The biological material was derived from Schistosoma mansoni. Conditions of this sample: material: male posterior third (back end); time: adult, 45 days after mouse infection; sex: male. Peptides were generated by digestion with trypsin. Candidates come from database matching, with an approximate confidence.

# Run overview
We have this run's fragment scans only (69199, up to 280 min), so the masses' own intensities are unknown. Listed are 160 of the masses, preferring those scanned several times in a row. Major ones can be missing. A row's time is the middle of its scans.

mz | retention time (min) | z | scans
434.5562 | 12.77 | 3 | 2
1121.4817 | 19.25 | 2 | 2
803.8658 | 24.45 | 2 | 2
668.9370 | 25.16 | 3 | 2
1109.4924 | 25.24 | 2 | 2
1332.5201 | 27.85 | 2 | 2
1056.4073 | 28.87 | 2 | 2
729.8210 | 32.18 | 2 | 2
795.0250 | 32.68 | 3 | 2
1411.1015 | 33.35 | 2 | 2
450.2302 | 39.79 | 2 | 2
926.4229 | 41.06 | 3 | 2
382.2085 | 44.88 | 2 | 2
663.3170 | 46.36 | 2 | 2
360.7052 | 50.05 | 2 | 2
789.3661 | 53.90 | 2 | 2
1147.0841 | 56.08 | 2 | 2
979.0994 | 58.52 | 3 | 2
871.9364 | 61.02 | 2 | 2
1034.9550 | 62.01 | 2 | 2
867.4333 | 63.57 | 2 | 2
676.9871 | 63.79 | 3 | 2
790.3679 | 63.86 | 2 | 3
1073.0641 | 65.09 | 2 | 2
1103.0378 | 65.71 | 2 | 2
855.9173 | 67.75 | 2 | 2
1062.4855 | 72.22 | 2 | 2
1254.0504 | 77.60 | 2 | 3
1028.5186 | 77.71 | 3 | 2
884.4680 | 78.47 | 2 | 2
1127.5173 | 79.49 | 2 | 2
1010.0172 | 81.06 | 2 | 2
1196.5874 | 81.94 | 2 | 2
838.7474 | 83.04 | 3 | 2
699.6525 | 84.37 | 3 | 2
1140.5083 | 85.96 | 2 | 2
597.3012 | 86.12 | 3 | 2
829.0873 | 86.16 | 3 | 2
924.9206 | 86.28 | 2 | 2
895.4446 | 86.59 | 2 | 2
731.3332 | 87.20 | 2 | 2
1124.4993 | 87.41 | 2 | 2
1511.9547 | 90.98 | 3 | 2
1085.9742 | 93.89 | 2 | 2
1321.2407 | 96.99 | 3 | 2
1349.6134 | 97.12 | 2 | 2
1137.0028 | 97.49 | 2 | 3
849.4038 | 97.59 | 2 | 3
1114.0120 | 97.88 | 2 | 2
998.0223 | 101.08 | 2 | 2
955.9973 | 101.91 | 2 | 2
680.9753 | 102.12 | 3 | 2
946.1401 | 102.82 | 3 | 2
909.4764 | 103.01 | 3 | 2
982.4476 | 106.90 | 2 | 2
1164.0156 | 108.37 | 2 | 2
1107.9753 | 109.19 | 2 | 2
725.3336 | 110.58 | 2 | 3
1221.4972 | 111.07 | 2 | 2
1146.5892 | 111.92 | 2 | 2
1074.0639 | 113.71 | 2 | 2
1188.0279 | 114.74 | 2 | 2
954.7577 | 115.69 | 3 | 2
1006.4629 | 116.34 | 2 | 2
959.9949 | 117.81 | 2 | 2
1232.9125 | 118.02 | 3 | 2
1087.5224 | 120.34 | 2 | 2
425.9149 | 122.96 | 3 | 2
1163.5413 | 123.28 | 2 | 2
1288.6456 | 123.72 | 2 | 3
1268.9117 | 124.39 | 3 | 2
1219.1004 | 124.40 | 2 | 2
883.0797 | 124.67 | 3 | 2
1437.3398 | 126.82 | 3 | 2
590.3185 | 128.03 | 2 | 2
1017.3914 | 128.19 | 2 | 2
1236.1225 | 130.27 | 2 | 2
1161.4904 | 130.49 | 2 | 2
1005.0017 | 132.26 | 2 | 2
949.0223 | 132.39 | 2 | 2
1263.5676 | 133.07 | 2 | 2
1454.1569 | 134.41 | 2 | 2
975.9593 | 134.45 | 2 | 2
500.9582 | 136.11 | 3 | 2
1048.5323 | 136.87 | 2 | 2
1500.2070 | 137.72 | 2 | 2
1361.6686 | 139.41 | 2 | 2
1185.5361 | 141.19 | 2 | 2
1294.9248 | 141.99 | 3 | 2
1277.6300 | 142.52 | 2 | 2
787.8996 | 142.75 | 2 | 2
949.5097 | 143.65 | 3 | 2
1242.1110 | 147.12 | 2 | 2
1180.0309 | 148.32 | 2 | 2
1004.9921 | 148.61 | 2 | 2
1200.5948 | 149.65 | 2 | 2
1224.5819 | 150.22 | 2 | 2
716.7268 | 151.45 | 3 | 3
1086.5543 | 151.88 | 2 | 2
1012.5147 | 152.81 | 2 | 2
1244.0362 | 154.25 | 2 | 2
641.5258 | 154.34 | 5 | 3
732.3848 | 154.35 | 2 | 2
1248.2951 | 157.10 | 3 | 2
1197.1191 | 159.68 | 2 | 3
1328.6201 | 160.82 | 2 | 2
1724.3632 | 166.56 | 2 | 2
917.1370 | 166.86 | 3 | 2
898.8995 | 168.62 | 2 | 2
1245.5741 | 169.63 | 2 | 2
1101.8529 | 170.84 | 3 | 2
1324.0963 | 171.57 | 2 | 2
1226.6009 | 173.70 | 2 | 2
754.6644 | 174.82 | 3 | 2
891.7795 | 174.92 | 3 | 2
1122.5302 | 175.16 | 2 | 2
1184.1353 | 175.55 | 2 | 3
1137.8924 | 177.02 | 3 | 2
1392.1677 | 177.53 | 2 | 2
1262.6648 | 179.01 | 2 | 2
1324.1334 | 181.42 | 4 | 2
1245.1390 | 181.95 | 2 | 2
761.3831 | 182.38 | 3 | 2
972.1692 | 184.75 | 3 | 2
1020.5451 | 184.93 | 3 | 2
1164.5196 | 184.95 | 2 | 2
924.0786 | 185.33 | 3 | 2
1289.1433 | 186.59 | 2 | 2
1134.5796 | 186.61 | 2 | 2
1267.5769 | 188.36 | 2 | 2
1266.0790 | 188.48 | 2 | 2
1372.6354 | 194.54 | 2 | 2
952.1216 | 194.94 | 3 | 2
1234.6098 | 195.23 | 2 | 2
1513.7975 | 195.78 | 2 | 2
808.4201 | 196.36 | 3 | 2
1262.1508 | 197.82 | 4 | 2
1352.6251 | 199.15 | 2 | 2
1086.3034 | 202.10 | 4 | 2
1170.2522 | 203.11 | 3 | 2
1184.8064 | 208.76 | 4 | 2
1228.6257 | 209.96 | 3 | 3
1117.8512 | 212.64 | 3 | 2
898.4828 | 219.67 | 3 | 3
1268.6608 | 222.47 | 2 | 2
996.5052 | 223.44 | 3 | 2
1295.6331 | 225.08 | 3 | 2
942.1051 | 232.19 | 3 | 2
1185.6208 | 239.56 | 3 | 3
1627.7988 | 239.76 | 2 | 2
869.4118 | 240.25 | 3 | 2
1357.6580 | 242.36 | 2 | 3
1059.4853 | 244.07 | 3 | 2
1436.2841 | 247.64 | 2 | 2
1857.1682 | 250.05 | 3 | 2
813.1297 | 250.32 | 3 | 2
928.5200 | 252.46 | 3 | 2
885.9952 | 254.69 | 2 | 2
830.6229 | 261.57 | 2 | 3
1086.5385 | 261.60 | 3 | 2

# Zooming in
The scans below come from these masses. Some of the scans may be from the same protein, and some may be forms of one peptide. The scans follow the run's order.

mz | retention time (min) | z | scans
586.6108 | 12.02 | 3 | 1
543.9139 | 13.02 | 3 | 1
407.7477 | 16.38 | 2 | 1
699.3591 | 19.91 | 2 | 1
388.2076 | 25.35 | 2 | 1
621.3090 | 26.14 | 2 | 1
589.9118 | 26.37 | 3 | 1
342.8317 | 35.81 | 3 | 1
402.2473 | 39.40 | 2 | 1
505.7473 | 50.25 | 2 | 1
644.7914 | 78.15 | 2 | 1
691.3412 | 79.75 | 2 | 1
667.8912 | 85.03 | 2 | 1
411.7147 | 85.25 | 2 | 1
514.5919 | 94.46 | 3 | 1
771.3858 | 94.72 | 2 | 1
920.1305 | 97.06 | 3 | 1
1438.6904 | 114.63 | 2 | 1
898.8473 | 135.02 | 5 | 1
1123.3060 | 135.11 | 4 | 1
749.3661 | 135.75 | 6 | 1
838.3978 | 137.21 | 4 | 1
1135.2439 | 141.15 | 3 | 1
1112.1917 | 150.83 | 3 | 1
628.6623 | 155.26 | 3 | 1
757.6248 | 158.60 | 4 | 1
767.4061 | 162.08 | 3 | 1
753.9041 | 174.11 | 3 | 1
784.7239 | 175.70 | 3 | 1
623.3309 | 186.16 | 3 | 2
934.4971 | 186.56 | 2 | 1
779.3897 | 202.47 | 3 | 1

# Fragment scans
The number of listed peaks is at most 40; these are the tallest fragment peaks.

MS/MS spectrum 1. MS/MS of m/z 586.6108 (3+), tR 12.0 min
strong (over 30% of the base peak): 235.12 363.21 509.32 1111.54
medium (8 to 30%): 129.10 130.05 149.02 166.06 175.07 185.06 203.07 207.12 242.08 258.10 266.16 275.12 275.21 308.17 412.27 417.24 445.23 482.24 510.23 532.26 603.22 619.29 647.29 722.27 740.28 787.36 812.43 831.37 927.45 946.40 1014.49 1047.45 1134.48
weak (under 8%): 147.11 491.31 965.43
Assignments: y1-18 at 129.10, y1 at 147.11, a2 at 175.07, b2-18 at 185.06, b2 at 203.07, internal HP-28 at 207.12, internal HP at 235.12, b3-18 at 242.08, internal HK at 266.16, internal HH at 275.12, y2 at 275.21, internal GLH at 308.17, internal PHK at 363.21, y3 at 412.27, internal GLHH at 445.23, a5 at 482.24, y4-18 at 491.31, y4 at 509.32, b5 at 510.23, internal PSDSTD at 603.22, a6 at 619.29, b6 at 647.29, y7 at 812.43, b8 at 831.37, y8 at 927.45, b9 at 946.40, y9 at 1014.49, y10 at 1111.54, b11 at 1134.48
Best candidate: DSGLHHPSDSTDPHKK
ID confidence: 0.99
From: ANK_REP_REGION domain-containing protein (A0A3Q0KJ74)

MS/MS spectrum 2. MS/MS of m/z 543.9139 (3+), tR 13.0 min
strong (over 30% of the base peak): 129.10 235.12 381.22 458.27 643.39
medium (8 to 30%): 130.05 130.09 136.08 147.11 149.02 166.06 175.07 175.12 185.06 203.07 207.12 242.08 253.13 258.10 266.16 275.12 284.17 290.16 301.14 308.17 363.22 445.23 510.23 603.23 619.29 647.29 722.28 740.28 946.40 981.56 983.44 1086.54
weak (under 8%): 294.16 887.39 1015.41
Compared with scan 1, this peptide measures about 128.09 Da lighter. The peaks in common include scan 1's b2, b5, b6, b9 and y1. Moved by the same mass: scan 1's y3 to 284.17 (y2 here), y4 to 381.22 (y3 here), y10 to 983.44 (y9 here).
Assignments: y1-18 at 129.10, y1-17 at 130.09, y1 at 147.11, a2 at 175.07, b2-18 at 185.06, b2 at 203.07, b3-18 at 242.08, y2-18 at 266.16, y2 at 284.17, internal GLH at 308.17, y3-18 at 363.22, y3 at 381.22, internal GLHH at 445.23, b5 at 510.23, internal PSDSTD at 603.23, a6 at 619.29, b6 at 647.29, b9 at 946.40, y9 at 983.44
Best candidate: DSGLHHPSDSTDPHK
ID confidence: 0.99
From: ANK_REP_REGION domain-containing protein (A0A3Q0KJ74)

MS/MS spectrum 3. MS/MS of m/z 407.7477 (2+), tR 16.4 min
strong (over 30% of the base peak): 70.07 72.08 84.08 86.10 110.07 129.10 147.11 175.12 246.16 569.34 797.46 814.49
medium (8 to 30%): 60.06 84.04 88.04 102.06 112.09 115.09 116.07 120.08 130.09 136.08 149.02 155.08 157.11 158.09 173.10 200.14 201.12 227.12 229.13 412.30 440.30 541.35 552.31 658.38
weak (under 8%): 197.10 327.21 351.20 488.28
Assignments: imm E-18 at 84.04, imm L/I at 86.10, imm E at 102.06, imm R-17 at 112.09, y1-18 at 157.11, y1-17 at 158.09, y1 at 175.12, b2-17 at 197.10, y2-17 at 229.13, y2 at 246.16, b3 at 327.21, a4 at 412.30, b4 at 440.30, y4 at 488.28, a5 at 541.35, b5-17 at 552.31, b5 at 569.34, y6 at 658.38, precursor at 814.49
Best candidate: RGIIEAR
ID confidence: 0.99
From: ANK_REP_REGION domain-containing protein (A0A3Q0KJ74)

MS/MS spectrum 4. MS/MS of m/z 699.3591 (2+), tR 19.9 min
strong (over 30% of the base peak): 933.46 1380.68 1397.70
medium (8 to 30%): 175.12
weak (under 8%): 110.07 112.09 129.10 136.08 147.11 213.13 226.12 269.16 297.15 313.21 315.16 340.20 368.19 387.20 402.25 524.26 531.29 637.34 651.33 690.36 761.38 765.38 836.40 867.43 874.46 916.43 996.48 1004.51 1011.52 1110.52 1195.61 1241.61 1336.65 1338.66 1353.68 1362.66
Assignments: imm H at 110.07, imm R-17 at 112.09, y1 at 175.12, b3 at 387.20, y3 at 402.25, b4 at 524.26, y4 at 531.29, b5 at 637.34, precursor-18^2 at 690.36, y6 at 761.38, b7 at 867.43, y7 at 874.46, b8 at 996.48, y8 at 1011.52, b9 at 1110.52, y10 at 1241.61
Best candidate: RTEHLTEENLR
ID confidence: 0.99
From: ANK_REP_REGION domain-containing protein (A0A3Q0KJ74)

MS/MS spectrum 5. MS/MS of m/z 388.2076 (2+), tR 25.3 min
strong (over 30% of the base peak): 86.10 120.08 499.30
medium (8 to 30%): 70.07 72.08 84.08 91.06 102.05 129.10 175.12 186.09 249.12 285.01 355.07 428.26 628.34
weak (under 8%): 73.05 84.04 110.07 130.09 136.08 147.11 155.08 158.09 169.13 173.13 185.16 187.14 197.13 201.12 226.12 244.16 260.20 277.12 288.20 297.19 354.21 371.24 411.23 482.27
Assignments: imm P at 70.07, imm V at 72.08, imm E-18 at 84.04, imm E at 102.05, imm F at 120.08, internal GP at 155.08, y1-17 at 158.09, internal PV-28 at 169.13, y1 at 175.12, internal PV at 197.13, internal AGP at 226.12, a2 at 249.12, b2 at 277.12, y3-17 at 354.21, y3 at 371.24, y4-17 at 411.23, y4 at 428.26, y5-17 at 482.27, y5 at 499.30, y6 at 628.34
Best candidate: FEAGPVR
ID confidence: 0.99
From: Small ribosomal subunit protein eS17 (G4VH80)

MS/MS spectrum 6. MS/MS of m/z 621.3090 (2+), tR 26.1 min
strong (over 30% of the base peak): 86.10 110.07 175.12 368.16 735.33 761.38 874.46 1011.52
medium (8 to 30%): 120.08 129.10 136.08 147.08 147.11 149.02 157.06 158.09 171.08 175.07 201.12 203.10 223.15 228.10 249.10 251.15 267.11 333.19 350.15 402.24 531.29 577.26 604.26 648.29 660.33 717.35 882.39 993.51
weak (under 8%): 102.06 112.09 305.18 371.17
Relative to scan 4, this peptide measures about 156.10 Da lighter. Shared peaks include scan 4's y1, y3, y4, y6, y7 and y8. Shifted by that mass: that scan's b4 to 368.16 (b3 here).
Assignments: imm L/I at 86.10, imm E at 102.06, imm H at 110.07, imm R-17 at 112.09, y1-17 at 158.09, y1 at 175.12, a2 at 203.10, internal HL-28 at 223.15, internal EH-18 at 249.10, internal HL at 251.15, internal EH at 267.11, b3-18 at 350.15, b3 at 368.16, y3 at 402.24, y4 at 531.29, y5 at 660.33, y6 at 761.38, y7 at 874.46, y8-18 at 993.51, y8 at 1011.52
Best candidate: TEHLTEENLR
ID confidence: 0.99
From: ANK_REP_REGION domain-containing protein (A0A3Q0KJ74)
Likely co-fragmented peptide: SSANFSAEDASR [z=2] - b2 at 175.07, y3 at 333.19, y5 at 577.26, y6 at 648.29, y7 at 735.33, y8 at 882.39

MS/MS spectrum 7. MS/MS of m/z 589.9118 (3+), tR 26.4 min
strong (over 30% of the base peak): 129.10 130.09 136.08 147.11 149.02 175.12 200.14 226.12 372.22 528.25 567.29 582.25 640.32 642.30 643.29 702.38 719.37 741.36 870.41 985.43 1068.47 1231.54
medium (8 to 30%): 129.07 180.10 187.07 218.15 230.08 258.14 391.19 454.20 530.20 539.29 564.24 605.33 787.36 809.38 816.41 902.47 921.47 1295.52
Assignments: b2 at 129.07, imm Y at 136.08, y1 at 175.12, y3 at 391.19, y4 at 528.25, y5 at 642.30, y6 at 741.36, y7 at 870.41, y8 at 985.43, y9-64 at 1068.47, y10-64 at 1231.54, y10 at 1295.52
Best candidate: AGESGAYM[Oxidation]DEVNHTDR
ID confidence: 0.99
From: ANK_REP_REGION domain-containing protein (A0A3Q0KJ74)

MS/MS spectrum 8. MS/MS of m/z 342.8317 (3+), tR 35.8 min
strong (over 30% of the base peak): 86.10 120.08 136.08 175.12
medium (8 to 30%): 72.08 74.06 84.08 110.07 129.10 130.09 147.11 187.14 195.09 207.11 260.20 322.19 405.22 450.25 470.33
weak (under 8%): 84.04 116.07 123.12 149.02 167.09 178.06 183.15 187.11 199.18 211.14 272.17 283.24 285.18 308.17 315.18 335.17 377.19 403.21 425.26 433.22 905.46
Assignments: imm L/I at 86.10, imm H at 110.07, imm F at 120.08, imm Y at 136.08, a2 at 167.09, y1 at 175.12, b2 at 195.09, b3 at 308.17, y2 at 322.19, b4-18 at 377.19, y3-64 at 405.22, y7-64 at 905.46
Best candidate: GHLSYM[Oxidation]FR
ID confidence: 0.99
From: ANK_REP_REGION domain-containing protein (A0A3Q0KJ74)

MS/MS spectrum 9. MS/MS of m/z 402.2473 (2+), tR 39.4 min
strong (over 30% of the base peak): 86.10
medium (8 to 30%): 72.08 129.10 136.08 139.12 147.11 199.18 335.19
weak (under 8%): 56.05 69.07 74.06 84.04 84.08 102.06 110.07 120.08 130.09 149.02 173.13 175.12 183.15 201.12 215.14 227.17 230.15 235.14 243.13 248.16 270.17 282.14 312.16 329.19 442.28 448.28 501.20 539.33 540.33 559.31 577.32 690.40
Assignments: imm T at 74.06, imm E-18 at 84.04, imm K-17 at 84.08, imm L/I at 86.10, imm E at 102.06, y1-18 at 129.10, y1-17 at 130.09, y1 at 147.11, internal LS-28 at 173.13, a2 at 199.18, internal LS at 201.12, internal LE-28 at 215.14, b2 at 227.17, y2-18 at 230.15, internal LE at 243.13, y2 at 248.16, y3 at 335.19, y4 at 448.28, y5-18 at 559.31, y5 at 577.32, y6 at 690.40
Best candidate: ILELSTK
ID confidence: 0.99
From: ANK_REP_REGION domain-containing protein (A0A3Q0KJ74)

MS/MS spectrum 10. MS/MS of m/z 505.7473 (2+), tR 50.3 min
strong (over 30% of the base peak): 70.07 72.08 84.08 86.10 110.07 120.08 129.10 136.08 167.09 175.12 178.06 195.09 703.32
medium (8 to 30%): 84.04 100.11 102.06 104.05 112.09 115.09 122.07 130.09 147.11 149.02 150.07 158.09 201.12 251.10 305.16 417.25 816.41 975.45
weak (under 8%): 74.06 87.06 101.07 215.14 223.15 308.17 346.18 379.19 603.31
Relative to scan 8, this peptide measures about 15.99 Da lighter. Recurring here: that scan's b2, b3 and y1.
Assignments: imm L/I at 86.10, imm M at 104.05, imm H at 110.07, imm R-17 at 112.09, imm F at 120.08, imm Y at 136.08, y1-17 at 158.09, a2 at 167.09, y1 at 175.12, b2 at 195.09, internal LS at 201.12, internal SY at 251.10, y2-17 at 305.16, b3 at 308.17, y5 at 703.32, y6 at 816.41
Best candidate: GHLSYMFR
ID confidence: 0.90
From: ANK_REP_REGION domain-containing protein (A0A3Q0KJ74)

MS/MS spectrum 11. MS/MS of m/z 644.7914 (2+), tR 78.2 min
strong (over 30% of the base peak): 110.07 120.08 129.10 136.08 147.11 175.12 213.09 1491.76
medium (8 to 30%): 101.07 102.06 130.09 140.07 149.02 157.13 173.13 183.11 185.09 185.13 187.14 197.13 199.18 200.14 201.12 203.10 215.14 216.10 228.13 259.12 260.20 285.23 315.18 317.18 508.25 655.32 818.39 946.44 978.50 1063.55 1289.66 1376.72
Assignments: a1 at 102.06, imm F at 120.08, y1-18 at 129.10, y1-17 at 130.09, imm Y at 136.08, y1 at 147.11, a2 at 203.10, b2-18 at 213.09
Best candidate: ETPDFYIEM[Oxidation]K
ID confidence: 0.60
From: ANK_REP_REGION domain-containing protein (A0A3Q0KJ74), if the peptide is right
Likely co-fragmented peptide: LTEQYFMTTR [z=2] - y1 at 175.12, b2 at 215.14, y4 at 508.25, y5 at 655.32, y6 at 818.39, y7 at 946.44

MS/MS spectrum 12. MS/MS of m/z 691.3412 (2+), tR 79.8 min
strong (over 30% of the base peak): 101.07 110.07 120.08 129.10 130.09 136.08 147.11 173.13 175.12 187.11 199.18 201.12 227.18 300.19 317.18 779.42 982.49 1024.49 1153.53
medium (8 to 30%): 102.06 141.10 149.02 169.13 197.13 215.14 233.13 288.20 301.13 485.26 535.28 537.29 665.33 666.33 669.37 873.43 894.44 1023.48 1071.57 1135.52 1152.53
Assignments: imm Q at 101.07, imm E at 102.06, y1-18 at 129.10, y1-17 at 130.09, imm Y at 136.08, y1 at 147.11, b2-18 at 197.13, b2 at 215.14
Best candidate: TISTSQEPVEYK
ID confidence: 0.35
Alternatives: WNVPTDSPNPVR - 0.15
More than one peptide fits the precursor and some of the fragments.
From: Chorein_N domain-containing protein (A0A5K4EVV0), if the peptide is right

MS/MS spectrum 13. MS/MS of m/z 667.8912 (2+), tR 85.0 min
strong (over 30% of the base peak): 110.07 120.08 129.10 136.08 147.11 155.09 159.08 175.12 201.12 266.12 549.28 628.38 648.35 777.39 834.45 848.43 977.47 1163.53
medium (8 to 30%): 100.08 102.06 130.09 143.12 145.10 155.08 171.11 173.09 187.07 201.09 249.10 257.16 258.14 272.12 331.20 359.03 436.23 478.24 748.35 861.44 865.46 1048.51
Assignments: imm H at 110.07, y1-18 at 129.10, y1-17 at 130.09, y1 at 147.11, b2-17 at 249.10, y2-18 at 257.16, y2-17 at 258.14, b2 at 266.12, b4 at 436.23, b8 at 834.45
Best candidate: HQAVIVADLLQK
ID confidence: 0.90
From: ANK_REP_REGION domain-containing protein (A0A3Q0KJ74)

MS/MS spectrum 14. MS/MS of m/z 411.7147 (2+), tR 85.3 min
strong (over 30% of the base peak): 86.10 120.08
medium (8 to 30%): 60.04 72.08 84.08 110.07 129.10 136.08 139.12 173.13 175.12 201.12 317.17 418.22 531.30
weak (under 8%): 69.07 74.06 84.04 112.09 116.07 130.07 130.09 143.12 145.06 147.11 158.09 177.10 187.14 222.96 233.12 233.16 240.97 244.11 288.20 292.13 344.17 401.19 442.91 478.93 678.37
Assignments: a1 at 60.04, imm L/I at 86.10, imm R-17 at 112.09, imm F at 120.08, b2 at 145.06, y1-17 at 158.09, y1 at 175.12, internal GW at 244.11, b3 at 292.13, y2-17 at 344.17, y3-17 at 401.19, y3 at 418.22, y4 at 531.30, y5 at 678.37
Best candidate: SGFLGWR
ID confidence: 0.99
From: ANK_REP_REGION domain-containing protein (A0A3Q0KJ74)

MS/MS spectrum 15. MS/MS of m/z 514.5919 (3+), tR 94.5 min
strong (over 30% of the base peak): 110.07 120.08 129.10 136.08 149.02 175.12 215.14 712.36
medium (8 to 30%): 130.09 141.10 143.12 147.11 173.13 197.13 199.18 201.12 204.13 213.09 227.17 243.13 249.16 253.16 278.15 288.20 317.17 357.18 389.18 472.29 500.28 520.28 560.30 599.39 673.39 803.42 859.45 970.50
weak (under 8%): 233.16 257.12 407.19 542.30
Assignments: imm F at 120.08, y1-18 at 129.10, y1-17 at 130.09, imm Y at 136.08, y1 at 147.11, internal PD at 213.09, internal IE-28 at 215.14, internal IE at 243.13, b2-17 at 253.16, y2 at 278.15, y3-18 at 389.18, y3 at 407.19, a4 at 472.29, b4 at 500.28, y4 at 520.28, b6 at 712.36
Best candidate: LRETPDFYIEMK
ID confidence: 0.99
From: ANK_REP_REGION domain-containing protein (A0A3Q0KJ74)

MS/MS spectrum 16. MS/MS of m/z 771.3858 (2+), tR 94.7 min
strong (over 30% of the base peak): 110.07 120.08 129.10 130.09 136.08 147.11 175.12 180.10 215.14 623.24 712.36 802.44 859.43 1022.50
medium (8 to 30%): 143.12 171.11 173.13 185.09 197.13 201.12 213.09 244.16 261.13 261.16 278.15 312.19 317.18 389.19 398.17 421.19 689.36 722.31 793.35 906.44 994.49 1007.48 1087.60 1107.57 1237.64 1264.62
Same neutral mass as scan 15, in a different charge state and at about the same time. The peaks in common include that scan's b6, y1 and y2.
Assignments: imm F at 120.08, y1-18 at 129.10, y1-17 at 130.09, imm Y at 136.08, y1 at 147.11, y2-17 at 261.13, y2 at 278.15, y3-18 at 389.19, b6 at 712.36, b7 at 859.43, a8 at 994.49, b8 at 1022.50, b10 at 1264.62
Best candidate: LRETPDFYIEMK
ID confidence: 0.90
From: ANK_REP_REGION domain-containing protein (A0A3Q0KJ74)

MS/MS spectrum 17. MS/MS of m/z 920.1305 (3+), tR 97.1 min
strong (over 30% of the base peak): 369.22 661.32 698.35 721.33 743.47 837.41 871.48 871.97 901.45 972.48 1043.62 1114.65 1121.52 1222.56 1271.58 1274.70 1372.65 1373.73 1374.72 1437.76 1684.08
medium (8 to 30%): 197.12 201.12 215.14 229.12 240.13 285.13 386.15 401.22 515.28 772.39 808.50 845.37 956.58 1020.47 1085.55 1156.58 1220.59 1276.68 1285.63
Assignments: b2-18 at 240.13, internal PC[Carbamidomethyl]Q at 386.15, b11^2 at 661.32, y6 at 743.47, b7 at 837.41, y8 at 956.58, y9 at 1043.62, y10 at 1114.65, b10 at 1222.56, y11 at 1274.70, y12 at 1437.76
Best candidate: KETINNHPC[Carbamidomethyl]QVYC[Carbamidomethyl]ASNVQIITLR
ID confidence: 0.90
From: ANK_REP_REGION domain-containing protein (A0A3Q0KJ74)

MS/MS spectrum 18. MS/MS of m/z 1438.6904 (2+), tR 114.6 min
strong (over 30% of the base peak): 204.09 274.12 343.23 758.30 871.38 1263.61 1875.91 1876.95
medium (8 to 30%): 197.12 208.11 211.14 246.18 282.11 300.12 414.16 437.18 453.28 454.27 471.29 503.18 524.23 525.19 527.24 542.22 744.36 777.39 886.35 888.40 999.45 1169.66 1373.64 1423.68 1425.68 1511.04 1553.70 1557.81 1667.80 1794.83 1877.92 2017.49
Assignments: b2 at 211.14, y2 at 246.18, internal PSD-18 at 282.11, internal PSD at 300.12, y3 at 343.23, internal PSDN at 414.16, y4-18 at 453.28, y4-17 at 454.27, y4 at 471.29, b5 at 527.24, internal PSDNQ at 542.22, b8 at 871.38, b9 at 999.45, y13 at 1423.68
Best candidate: LPSDNQTDQPLLEC[Carbamidomethyl]STESSTSLQPVK isolated at M+2
ID confidence: 0.90
From: ANK_REP_REGION domain-containing protein (A0A3Q0KJ74)

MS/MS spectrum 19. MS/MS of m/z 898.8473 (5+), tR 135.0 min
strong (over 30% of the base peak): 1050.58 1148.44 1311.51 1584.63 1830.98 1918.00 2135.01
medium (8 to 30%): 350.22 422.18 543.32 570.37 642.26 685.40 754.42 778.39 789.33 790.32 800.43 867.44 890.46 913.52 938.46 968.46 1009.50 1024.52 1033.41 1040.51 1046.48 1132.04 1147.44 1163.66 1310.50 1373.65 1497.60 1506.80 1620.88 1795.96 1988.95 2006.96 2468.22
Assignments: y5 at 570.37, y6 at 685.40, y7 at 800.43, y8 at 913.52, b9 at 938.46, b18^2 at 968.46, b10 at 1009.50, y18-17^2 at 1024.52, y9 at 1050.58, b21^2 at 1132.04, y10 at 1163.66, b13 at 1373.65, y13 at 1506.80, y16 at 1830.98, y17 at 1918.00, b19-18 at 1988.95, b19 at 2006.96, b20 at 2135.01
Best candidate: TDLAVTHEAASYNPNHITAQQYFSPNINTQIHLDDIGRPK
ID confidence: 0.90
From: ANK_REP_REGION domain-containing protein (A0A3Q0KJ74)

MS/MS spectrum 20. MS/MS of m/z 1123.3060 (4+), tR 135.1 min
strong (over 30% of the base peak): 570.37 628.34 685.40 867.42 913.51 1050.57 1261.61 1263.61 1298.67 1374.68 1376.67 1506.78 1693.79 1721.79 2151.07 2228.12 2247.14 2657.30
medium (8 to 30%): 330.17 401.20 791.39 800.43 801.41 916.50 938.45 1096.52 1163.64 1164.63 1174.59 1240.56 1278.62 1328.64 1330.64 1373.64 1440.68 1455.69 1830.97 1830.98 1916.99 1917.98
Same neutral mass as scan 19, in a different charge state and at about the same time. Recurring here: scan 19's y6, y7, y8, y9, y10, y13, y16 and y17.
Assignments: b3 at 330.17, b4 at 401.20, y5 at 570.37, y6 at 685.40, y7 at 800.43, b8 at 867.42, y8 at 913.51, b9 at 938.45, y9 at 1050.57, b11 at 1096.52, y10 at 1163.64, y10+i at 1164.63, b24^2 at 1330.64, b13 at 1373.64, y13 at 1506.78, a16 at 1693.79, b16 at 1721.79, y16 at 1830.98, y17 at 1917.98, y19 at 2228.12
Best candidate: TDLAVTHEAASYNPNHITAQQYFSPNINTQIHLDDIGRPK
ID confidence: 0.90
From: ANK_REP_REGION domain-containing protein (A0A3Q0KJ74)

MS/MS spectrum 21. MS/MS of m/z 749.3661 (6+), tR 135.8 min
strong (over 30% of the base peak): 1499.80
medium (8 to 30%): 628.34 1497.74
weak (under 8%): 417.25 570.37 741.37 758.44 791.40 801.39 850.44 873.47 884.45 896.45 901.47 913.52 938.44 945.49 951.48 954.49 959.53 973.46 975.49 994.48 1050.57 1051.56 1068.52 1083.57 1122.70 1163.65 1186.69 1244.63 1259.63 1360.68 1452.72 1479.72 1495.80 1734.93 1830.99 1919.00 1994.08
Assignments: y5 at 570.37, y8 at 913.52, b9 at 938.44, y9 at 1050.57, b20^2 at 1068.52, y10 at 1163.65, precursor^3 at 1497.74, y16 at 1830.99
Best candidate: TDLAVTHEAASYNPN[Deamidated]HITAQQYFSPNINTQIHLDDIGRPK
ID confidence: 0.15
Alternatives: TDLAVTHEAASYN[Deamidated]PNHITAQQYFSPNINTQIHLDDIGRPK - 0.10; TDLAVTHEAASYNPNHITAQQYFSPN[Deamidated]INTQIHLDDIGRPK - 0.10; TDLAVTHEAASYNPNHITAQQYFSPNIN[Deamidated]TQIHLDDIGRPK - 0.10
From: ANK_REP_REGION domain-containing protein (A0A3Q0KJ74), if the peptide is right

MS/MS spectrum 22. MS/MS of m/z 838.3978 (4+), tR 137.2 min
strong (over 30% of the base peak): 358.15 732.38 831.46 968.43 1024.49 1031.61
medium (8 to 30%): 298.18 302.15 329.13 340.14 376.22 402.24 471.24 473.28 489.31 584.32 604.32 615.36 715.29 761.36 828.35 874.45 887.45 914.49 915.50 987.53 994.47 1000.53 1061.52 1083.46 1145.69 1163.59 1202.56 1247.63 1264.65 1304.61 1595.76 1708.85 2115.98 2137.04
Assignments: internal MAV at 302.15, b3-18 at 340.14, b3 at 358.15, y3 at 402.24, b4 at 471.24, y4 at 473.28, b5 at 584.32, y5 at 604.32, y6 at 732.38, y7 at 831.46, y8-64 at 914.49, b15 at 1595.76, b16 at 1708.85, b19 at 2115.98
Best candidate: GYHLIVENSPGHYGALYDEEQM[Oxidation]VQMAVQR
ID confidence: 0.90
From: ANK_REP_REGION domain-containing protein (A0A3Q0KJ74)

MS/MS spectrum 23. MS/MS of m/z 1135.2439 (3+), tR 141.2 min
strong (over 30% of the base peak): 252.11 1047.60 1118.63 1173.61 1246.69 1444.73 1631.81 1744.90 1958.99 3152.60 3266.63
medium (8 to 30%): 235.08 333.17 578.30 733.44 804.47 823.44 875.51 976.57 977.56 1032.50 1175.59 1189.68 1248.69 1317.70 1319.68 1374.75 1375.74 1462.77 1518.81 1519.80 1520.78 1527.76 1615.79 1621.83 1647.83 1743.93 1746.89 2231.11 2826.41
Assignments: b2-17 at 235.08, b2 at 252.11, b3-18 at 333.17, b5 at 578.30, y6 at 733.44, y7 at 804.47, y8 at 875.51, y9 at 976.57, y10 at 1047.60, y11 at 1118.63, b10 at 1173.61, y12 at 1189.68, y13 at 1246.69, y14 at 1317.70, y15 at 1374.75, b13 at 1444.73, y17 at 1518.81, y20 at 1743.93, y22 at 1958.99
Best candidate: HNVNLLNRPDGVDNTPGAGSGAGAAATAAAQLFVR isolated at M+1
ID confidence: 0.40
Alternatives: HNVNLLNRPDGVDN[Deamidated]TPGAGSGAGAAATAAAQLFVR - 0.15
Either deamidation, or the instrument picked a heavier isotope.
From: ANK_REP_REGION domain-containing protein (A0A3Q0KJ74), if the peptide is right

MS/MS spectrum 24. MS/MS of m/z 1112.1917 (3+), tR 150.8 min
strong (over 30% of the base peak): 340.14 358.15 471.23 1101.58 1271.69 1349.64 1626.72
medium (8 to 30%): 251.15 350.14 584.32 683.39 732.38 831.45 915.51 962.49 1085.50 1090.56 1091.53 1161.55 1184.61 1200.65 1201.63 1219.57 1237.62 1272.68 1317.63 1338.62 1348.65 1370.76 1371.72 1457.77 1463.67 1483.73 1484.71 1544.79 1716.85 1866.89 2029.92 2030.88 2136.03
Against scan 22, the neutral mass is about 16.01 Da lighter. Shared peaks include scan 22's b3, b4, b5, y6 and y7.
Assignments: internal HL at 251.15, b3-18 at 340.14, b3 at 358.15, b4 at 471.23, b5 at 584.32, b6 at 683.39, y6 at 732.38, y7 at 831.45, y8 at 962.49, y9 at 1090.56, y20^2 at 1161.55, y10 at 1219.57, y11 at 1348.65, y12 at 1463.67, y13 at 1626.72
Best candidate: GYHLIVENSPGHYGALYDEEQMVQMAVQR
ID confidence: 0.90
From: ANK_REP_REGION domain-containing protein (A0A3Q0KJ74)

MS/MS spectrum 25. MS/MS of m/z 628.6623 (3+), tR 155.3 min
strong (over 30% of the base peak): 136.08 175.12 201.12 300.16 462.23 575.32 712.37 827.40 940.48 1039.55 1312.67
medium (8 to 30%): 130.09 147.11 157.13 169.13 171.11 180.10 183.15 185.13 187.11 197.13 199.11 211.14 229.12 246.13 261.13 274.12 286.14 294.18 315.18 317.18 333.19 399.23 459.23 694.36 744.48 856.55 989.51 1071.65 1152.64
Assignments: a2 at 171.11, y1 at 175.12, internal PL-28 at 183.15, b2 at 199.11, internal LD-28 at 201.12, internal PL at 211.14, internal LD at 229.12, internal LC[Carbamidomethyl]-28 at 246.13, internal LM[Oxidation] at 261.13, internal LC[Carbamidomethyl] at 274.12, b3-18 at 294.18, y3-18 at 315.18, y3 at 333.19, b4 at 459.23, y4 at 462.23, y5 at 575.32, y6-18 at 694.36, y6 at 712.37, y7 at 827.40, y8 at 940.48, y9 at 1039.55, y10 at 1152.64, y11 at 1312.67
Best candidate: TPLM[Oxidation]LC[Carbamidomethyl]IVLDHLESAR
ID confidence: 0.99
From: ANK_REP_REGION domain-containing protein (A0A3Q0KJ74)

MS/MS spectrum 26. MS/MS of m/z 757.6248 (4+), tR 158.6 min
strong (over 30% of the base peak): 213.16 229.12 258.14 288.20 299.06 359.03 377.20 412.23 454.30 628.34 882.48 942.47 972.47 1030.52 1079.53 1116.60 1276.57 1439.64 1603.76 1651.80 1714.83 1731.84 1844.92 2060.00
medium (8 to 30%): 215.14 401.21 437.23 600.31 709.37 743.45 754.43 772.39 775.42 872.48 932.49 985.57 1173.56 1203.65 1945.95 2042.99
Assignments: b2 at 213.16, y2-17 at 258.14, y3 at 412.23, y7 at 882.48, b13 at 1651.80
Best candidate: VLYPLHYHVWNNDYM[Oxidation]ALDELLHQK
ID confidence: 0.60
From: ANK_REP_REGION domain-containing protein (A0A3Q0KJ74), if the peptide is right
Likely co-fragmented peptide: LVNTLQADADRLEDELVTEK [z=3] - y3 at 377.20, y15 at 1731.84, y16 at 1844.92, y18 at 2060.00

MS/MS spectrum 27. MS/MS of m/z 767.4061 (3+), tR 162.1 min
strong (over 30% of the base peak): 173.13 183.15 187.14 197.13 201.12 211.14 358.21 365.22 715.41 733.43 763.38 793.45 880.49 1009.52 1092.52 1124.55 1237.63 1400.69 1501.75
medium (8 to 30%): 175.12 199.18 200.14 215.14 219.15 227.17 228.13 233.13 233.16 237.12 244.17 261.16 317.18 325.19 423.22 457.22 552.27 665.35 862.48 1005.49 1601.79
Assignments: a2 at 187.14, b2-18 at 197.13, b2 at 215.14, b3-18 at 325.19, internal PIF at 358.21, y3 at 423.22, y4 at 552.27, y5 at 665.35, y6 at 793.45, y8 at 1009.52, y9 at 1124.55, y10 at 1237.63, y11 at 1400.69, y12 at 1501.75
Best candidate: LTQPIFVTYLDTDKIEFEK
ID confidence: 0.99
From: ANK_REP_REGION domain-containing protein (A0A3Q0KJ74)

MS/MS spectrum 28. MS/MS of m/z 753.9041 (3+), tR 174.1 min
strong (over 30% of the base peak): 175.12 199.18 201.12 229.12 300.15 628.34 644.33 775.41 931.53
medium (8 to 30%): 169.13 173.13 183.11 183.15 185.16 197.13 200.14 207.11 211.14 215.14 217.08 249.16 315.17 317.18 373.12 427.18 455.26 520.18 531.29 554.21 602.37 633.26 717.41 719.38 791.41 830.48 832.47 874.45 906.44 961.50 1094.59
Assignments: no assignments
Best candidate: none found

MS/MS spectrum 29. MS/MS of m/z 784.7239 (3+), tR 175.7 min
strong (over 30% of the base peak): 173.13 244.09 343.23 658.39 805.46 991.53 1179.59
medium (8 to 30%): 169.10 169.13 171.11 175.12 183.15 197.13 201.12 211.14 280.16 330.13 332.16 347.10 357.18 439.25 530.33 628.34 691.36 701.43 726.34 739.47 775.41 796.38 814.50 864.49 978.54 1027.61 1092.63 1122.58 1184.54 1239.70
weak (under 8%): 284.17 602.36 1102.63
Assignments: b2 at 244.09, y2 at 284.17, b3 at 357.18, y5 at 691.36, y9 at 1184.54
Best candidate: DQIIPIIDLM[Oxidation]SEYNPYFHK
ID confidence: 0.90
From: ANK_REP_REGION domain-containing protein (A0A3Q0KJ74)

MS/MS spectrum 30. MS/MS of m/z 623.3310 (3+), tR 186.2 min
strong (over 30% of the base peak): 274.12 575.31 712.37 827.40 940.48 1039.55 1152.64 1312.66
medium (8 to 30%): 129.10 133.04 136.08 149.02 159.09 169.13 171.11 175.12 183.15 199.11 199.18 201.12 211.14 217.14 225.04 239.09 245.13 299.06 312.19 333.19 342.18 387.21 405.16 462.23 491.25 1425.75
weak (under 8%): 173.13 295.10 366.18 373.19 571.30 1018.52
Relative to scan 25, this peptide measures about 15.99 Da lighter. Shared peaks include that scan's y4, y5, y6, y7, y8, y9, y10 and y11.
Assignments: imm C(cam) at 133.04, a2 at 171.11, y1 at 175.12, internal PL-28 at 183.15, b2 at 199.11, internal PL at 211.14, internal LM-28 at 217.14, internal LM at 245.13, internal LC[Carbamidomethyl] at 274.12, b3 at 312.19, y3 at 333.19, internal PLM at 342.18, internal LDH at 366.18, internal C[Carbamidomethyl]IV at 373.19, internal LC[Carbamidomethyl]I at 387.21, internal MLC[Carbamidomethyl] at 405.16, y4 at 462.23, y5 at 575.31, y6 at 712.37, y7 at 827.40, y8 at 940.48, y9 at 1039.55, y10 at 1152.64, y11 at 1312.66, y12 at 1425.75
Best candidate: TPLMLC[Carbamidomethyl]IVLDHLESAR
ID confidence: 0.99
From: ANK_REP_REGION domain-containing protein (A0A3Q0KJ74)

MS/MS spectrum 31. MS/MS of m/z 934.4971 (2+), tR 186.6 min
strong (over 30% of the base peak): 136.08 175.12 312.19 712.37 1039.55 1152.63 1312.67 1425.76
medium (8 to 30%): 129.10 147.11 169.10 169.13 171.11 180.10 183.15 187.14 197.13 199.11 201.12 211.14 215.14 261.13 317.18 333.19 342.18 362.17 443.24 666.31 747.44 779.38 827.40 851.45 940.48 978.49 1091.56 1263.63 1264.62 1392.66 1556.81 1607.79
The same neutral mass as scan 30, at another charge and at about the same time. Recurring here: scan 30's y3, y6, y7, y8, y9, y10, y11 and y12.
Assignments: a2 at 171.11, y1 at 175.12, internal PL-28 at 183.15, b2 at 199.11, internal PL at 211.14, b3 at 312.19, y3 at 333.19, internal PLM at 342.18, b4 at 443.24, y6 at 712.37, y7 at 827.40, y8 at 940.48, y9 at 1039.55, y10 at 1152.63, y11 at 1312.67, y12 at 1425.76
Best candidate: TPLMLC[Carbamidomethyl]IVLDHLESAR
ID confidence: 0.90
From: ANK_REP_REGION domain-containing protein (A0A3Q0KJ74)

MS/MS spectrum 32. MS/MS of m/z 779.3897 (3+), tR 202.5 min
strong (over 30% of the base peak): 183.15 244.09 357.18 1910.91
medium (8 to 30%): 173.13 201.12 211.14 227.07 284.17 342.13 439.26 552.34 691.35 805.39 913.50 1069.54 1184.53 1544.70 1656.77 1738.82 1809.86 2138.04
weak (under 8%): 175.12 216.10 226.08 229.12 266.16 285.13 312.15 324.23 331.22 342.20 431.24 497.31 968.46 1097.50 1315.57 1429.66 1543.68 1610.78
Relative to scan 29, the neutral mass is about 16.00 Da lighter. The peaks in common include scan 29's b2, b3, y2, y5 and y9.
Assignments: internal IP-28 at 183.15, internal ID-28 at 201.12, internal IP at 211.14, a2 at 216.10, b2-18 at 226.08, b2-17 at 227.07, internal ID at 229.12, b2 at 244.09, y2-18 at 266.16, y2 at 284.17, internal FH at 285.13, internal IIP at 324.23, internal IID at 342.20, b3 at 357.18, y3 at 431.24, internal PIID at 439.26, internal PIIDL at 552.34, y5 at 691.35, y6 at 805.39, y7 at 968.46, y8 at 1097.50, y9 at 1184.53, y10 at 1315.57, y12 at 1543.68, y13 at 1656.77
Best candidate: DQIIPIIDLMSEYNPYFHK
ID confidence: 0.99
From: ANK_REP_REGION domain-containing protein (A0A3Q0KJ74)

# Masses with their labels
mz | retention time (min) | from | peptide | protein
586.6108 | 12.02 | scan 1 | DSGLHHPSDSTDPHKK | ANK_REP_REGION domain-containing protein (A0A3Q0KJ74)
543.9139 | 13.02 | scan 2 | DSGLHHPSDSTDPHK | ANK_REP_REGION domain-containing protein (A0A3Q0KJ74)
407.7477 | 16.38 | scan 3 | RGIIEAR | ANK_REP_REGION domain-containing protein (A0A3Q0KJ74)
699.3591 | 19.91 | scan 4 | RTEHLTEENLR | ANK_REP_REGION domain-containing protein (A0A3Q0KJ74)
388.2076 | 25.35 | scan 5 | FEAGPVR | Small ribosomal subunit protein eS17 (G4VH80)
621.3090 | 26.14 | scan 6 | TEHLTEENLR | ANK_REP_REGION domain-containing protein (A0A3Q0KJ74)
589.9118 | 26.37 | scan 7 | AGESGAYM[Oxidation]DEVNHTDR | ANK_REP_REGION domain-containing protein (A0A3Q0KJ74)
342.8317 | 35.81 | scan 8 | GHLSYM[Oxidation]FR | ANK_REP_REGION domain-containing protein (A0A3Q0KJ74)
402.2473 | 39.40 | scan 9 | ILELSTK | ANK_REP_REGION domain-containing protein (A0A3Q0KJ74)
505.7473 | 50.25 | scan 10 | GHLSYMFR | ANK_REP_REGION domain-containing protein (A0A3Q0KJ74)
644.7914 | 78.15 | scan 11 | ETPDFYIEM[Oxidation]K (uncertain) | ANK_REP_REGION domain-containing protein (A0A3Q0KJ74), if the peptide is right
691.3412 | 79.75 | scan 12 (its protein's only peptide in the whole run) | TISTSQEPVEYK (only a guess) | Chorein_N domain-containing protein (A0A5K4EVV0), if the peptide is right (rests on one peptide)
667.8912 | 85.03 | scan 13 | HQAVIVADLLQK | ANK_REP_REGION domain-containing protein (A0A3Q0KJ74)
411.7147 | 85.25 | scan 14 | SGFLGWR | ANK_REP_REGION domain-containing protein (A0A3Q0KJ74)
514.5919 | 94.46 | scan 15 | LRETPDFYIEMK | ANK_REP_REGION domain-containing protein (A0A3Q0KJ74)
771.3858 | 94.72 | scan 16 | LRETPDFYIEMK | ANK_REP_REGION domain-containing protein (A0A3Q0KJ74)
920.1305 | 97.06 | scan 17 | KETINNHPC[Carbamidomethyl]QVYC[Carbamidomethyl]ASNVQIITLR | ANK_REP_REGION domain-containing protein (A0A3Q0KJ74)
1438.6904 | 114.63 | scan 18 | LPSDNQTDQPLLEC[Carbamidomethyl]STESSTSLQPVK isolated at M+2 | ANK_REP_REGION domain-containing protein (A0A3Q0KJ74)
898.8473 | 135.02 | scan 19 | TDLAVTHEAASYNPNHITAQQYFSPNINTQIHLDDIGRPK | ANK_REP_REGION domain-containing protein (A0A3Q0KJ74)
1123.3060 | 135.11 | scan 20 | TDLAVTHEAASYNPNHITAQQYFSPNINTQIHLDDIGRPK | ANK_REP_REGION domain-containing protein (A0A3Q0KJ74)
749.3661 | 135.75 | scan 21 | TDLAVTHEAASYNPN[Deamidated]HITAQQYFSPNINTQIHLDDIGRPK (only a guess) | ANK_REP_REGION domain-containing protein (A0A3Q0KJ74), if the peptide is right
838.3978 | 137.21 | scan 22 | GYHLIVENSPGHYGALYDEEQM[Oxidation]VQMAVQR | ANK_REP_REGION domain-containing protein (A0A3Q0KJ74)
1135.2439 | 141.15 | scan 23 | HNVNLLNRPDGVDNTPGAGSGAGAAATAAAQLFVR isolated at M+1 (only a guess) | ANK_REP_REGION domain-containing protein (A0A3Q0KJ74), if the peptide is right
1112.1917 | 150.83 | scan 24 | GYHLIVENSPGHYGALYDEEQMVQMAVQR | ANK_REP_REGION domain-containing protein (A0A3Q0KJ74)
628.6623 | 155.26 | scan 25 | TPLM[Oxidation]LC[Carbamidomethyl]IVLDHLESAR | ANK_REP_REGION domain-containing protein (A0A3Q0KJ74)
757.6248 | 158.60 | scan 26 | VLYPLHYHVWNNDYM[Oxidation]ALDELLHQK (uncertain) | ANK_REP_REGION domain-containing protein (A0A3Q0KJ74), if the peptide is right
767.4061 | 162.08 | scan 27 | LTQPIFVTYLDTDKIEFEK | ANK_REP_REGION domain-containing protein (A0A3Q0KJ74)
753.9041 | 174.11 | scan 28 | unknown | -
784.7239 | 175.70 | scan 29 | DQIIPIIDLM[Oxidation]SEYNPYFHK | ANK_REP_REGION domain-containing protein (A0A3Q0KJ74)
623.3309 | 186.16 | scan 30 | TPLMLC[Carbamidomethyl]IVLDHLESAR | ANK_REP_REGION domain-containing protein (A0A3Q0KJ74)
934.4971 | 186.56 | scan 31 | TPLMLC[Carbamidomethyl]IVLDHLESAR | ANK_REP_REGION domain-containing protein (A0A3Q0KJ74)
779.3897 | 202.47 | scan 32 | DQIIPIIDLMSEYNPYFHK | ANK_REP_REGION domain-containing protein (A0A3Q0KJ74)

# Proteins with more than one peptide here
- Scans 1, 2, 3, 4, 6, 7, 8, 9, 10, 13, 14, 15, 16, 17, 18, 19, 20, 22, 24, 25, 27, 29, 30, 31 and 32: 18 peptides of ANK_REP_REGION domain-containing protein (A0A3Q0KJ74). These scans cover residues 44-59, 105-128, 174-197, 247-265, 268-274, 278-311, 361-400, 425-443, 496-511, 520-545, 558-586, 607-613 and 677-683 of its 685 residues. Scans 11, 21, 23 and 26 may belong here too.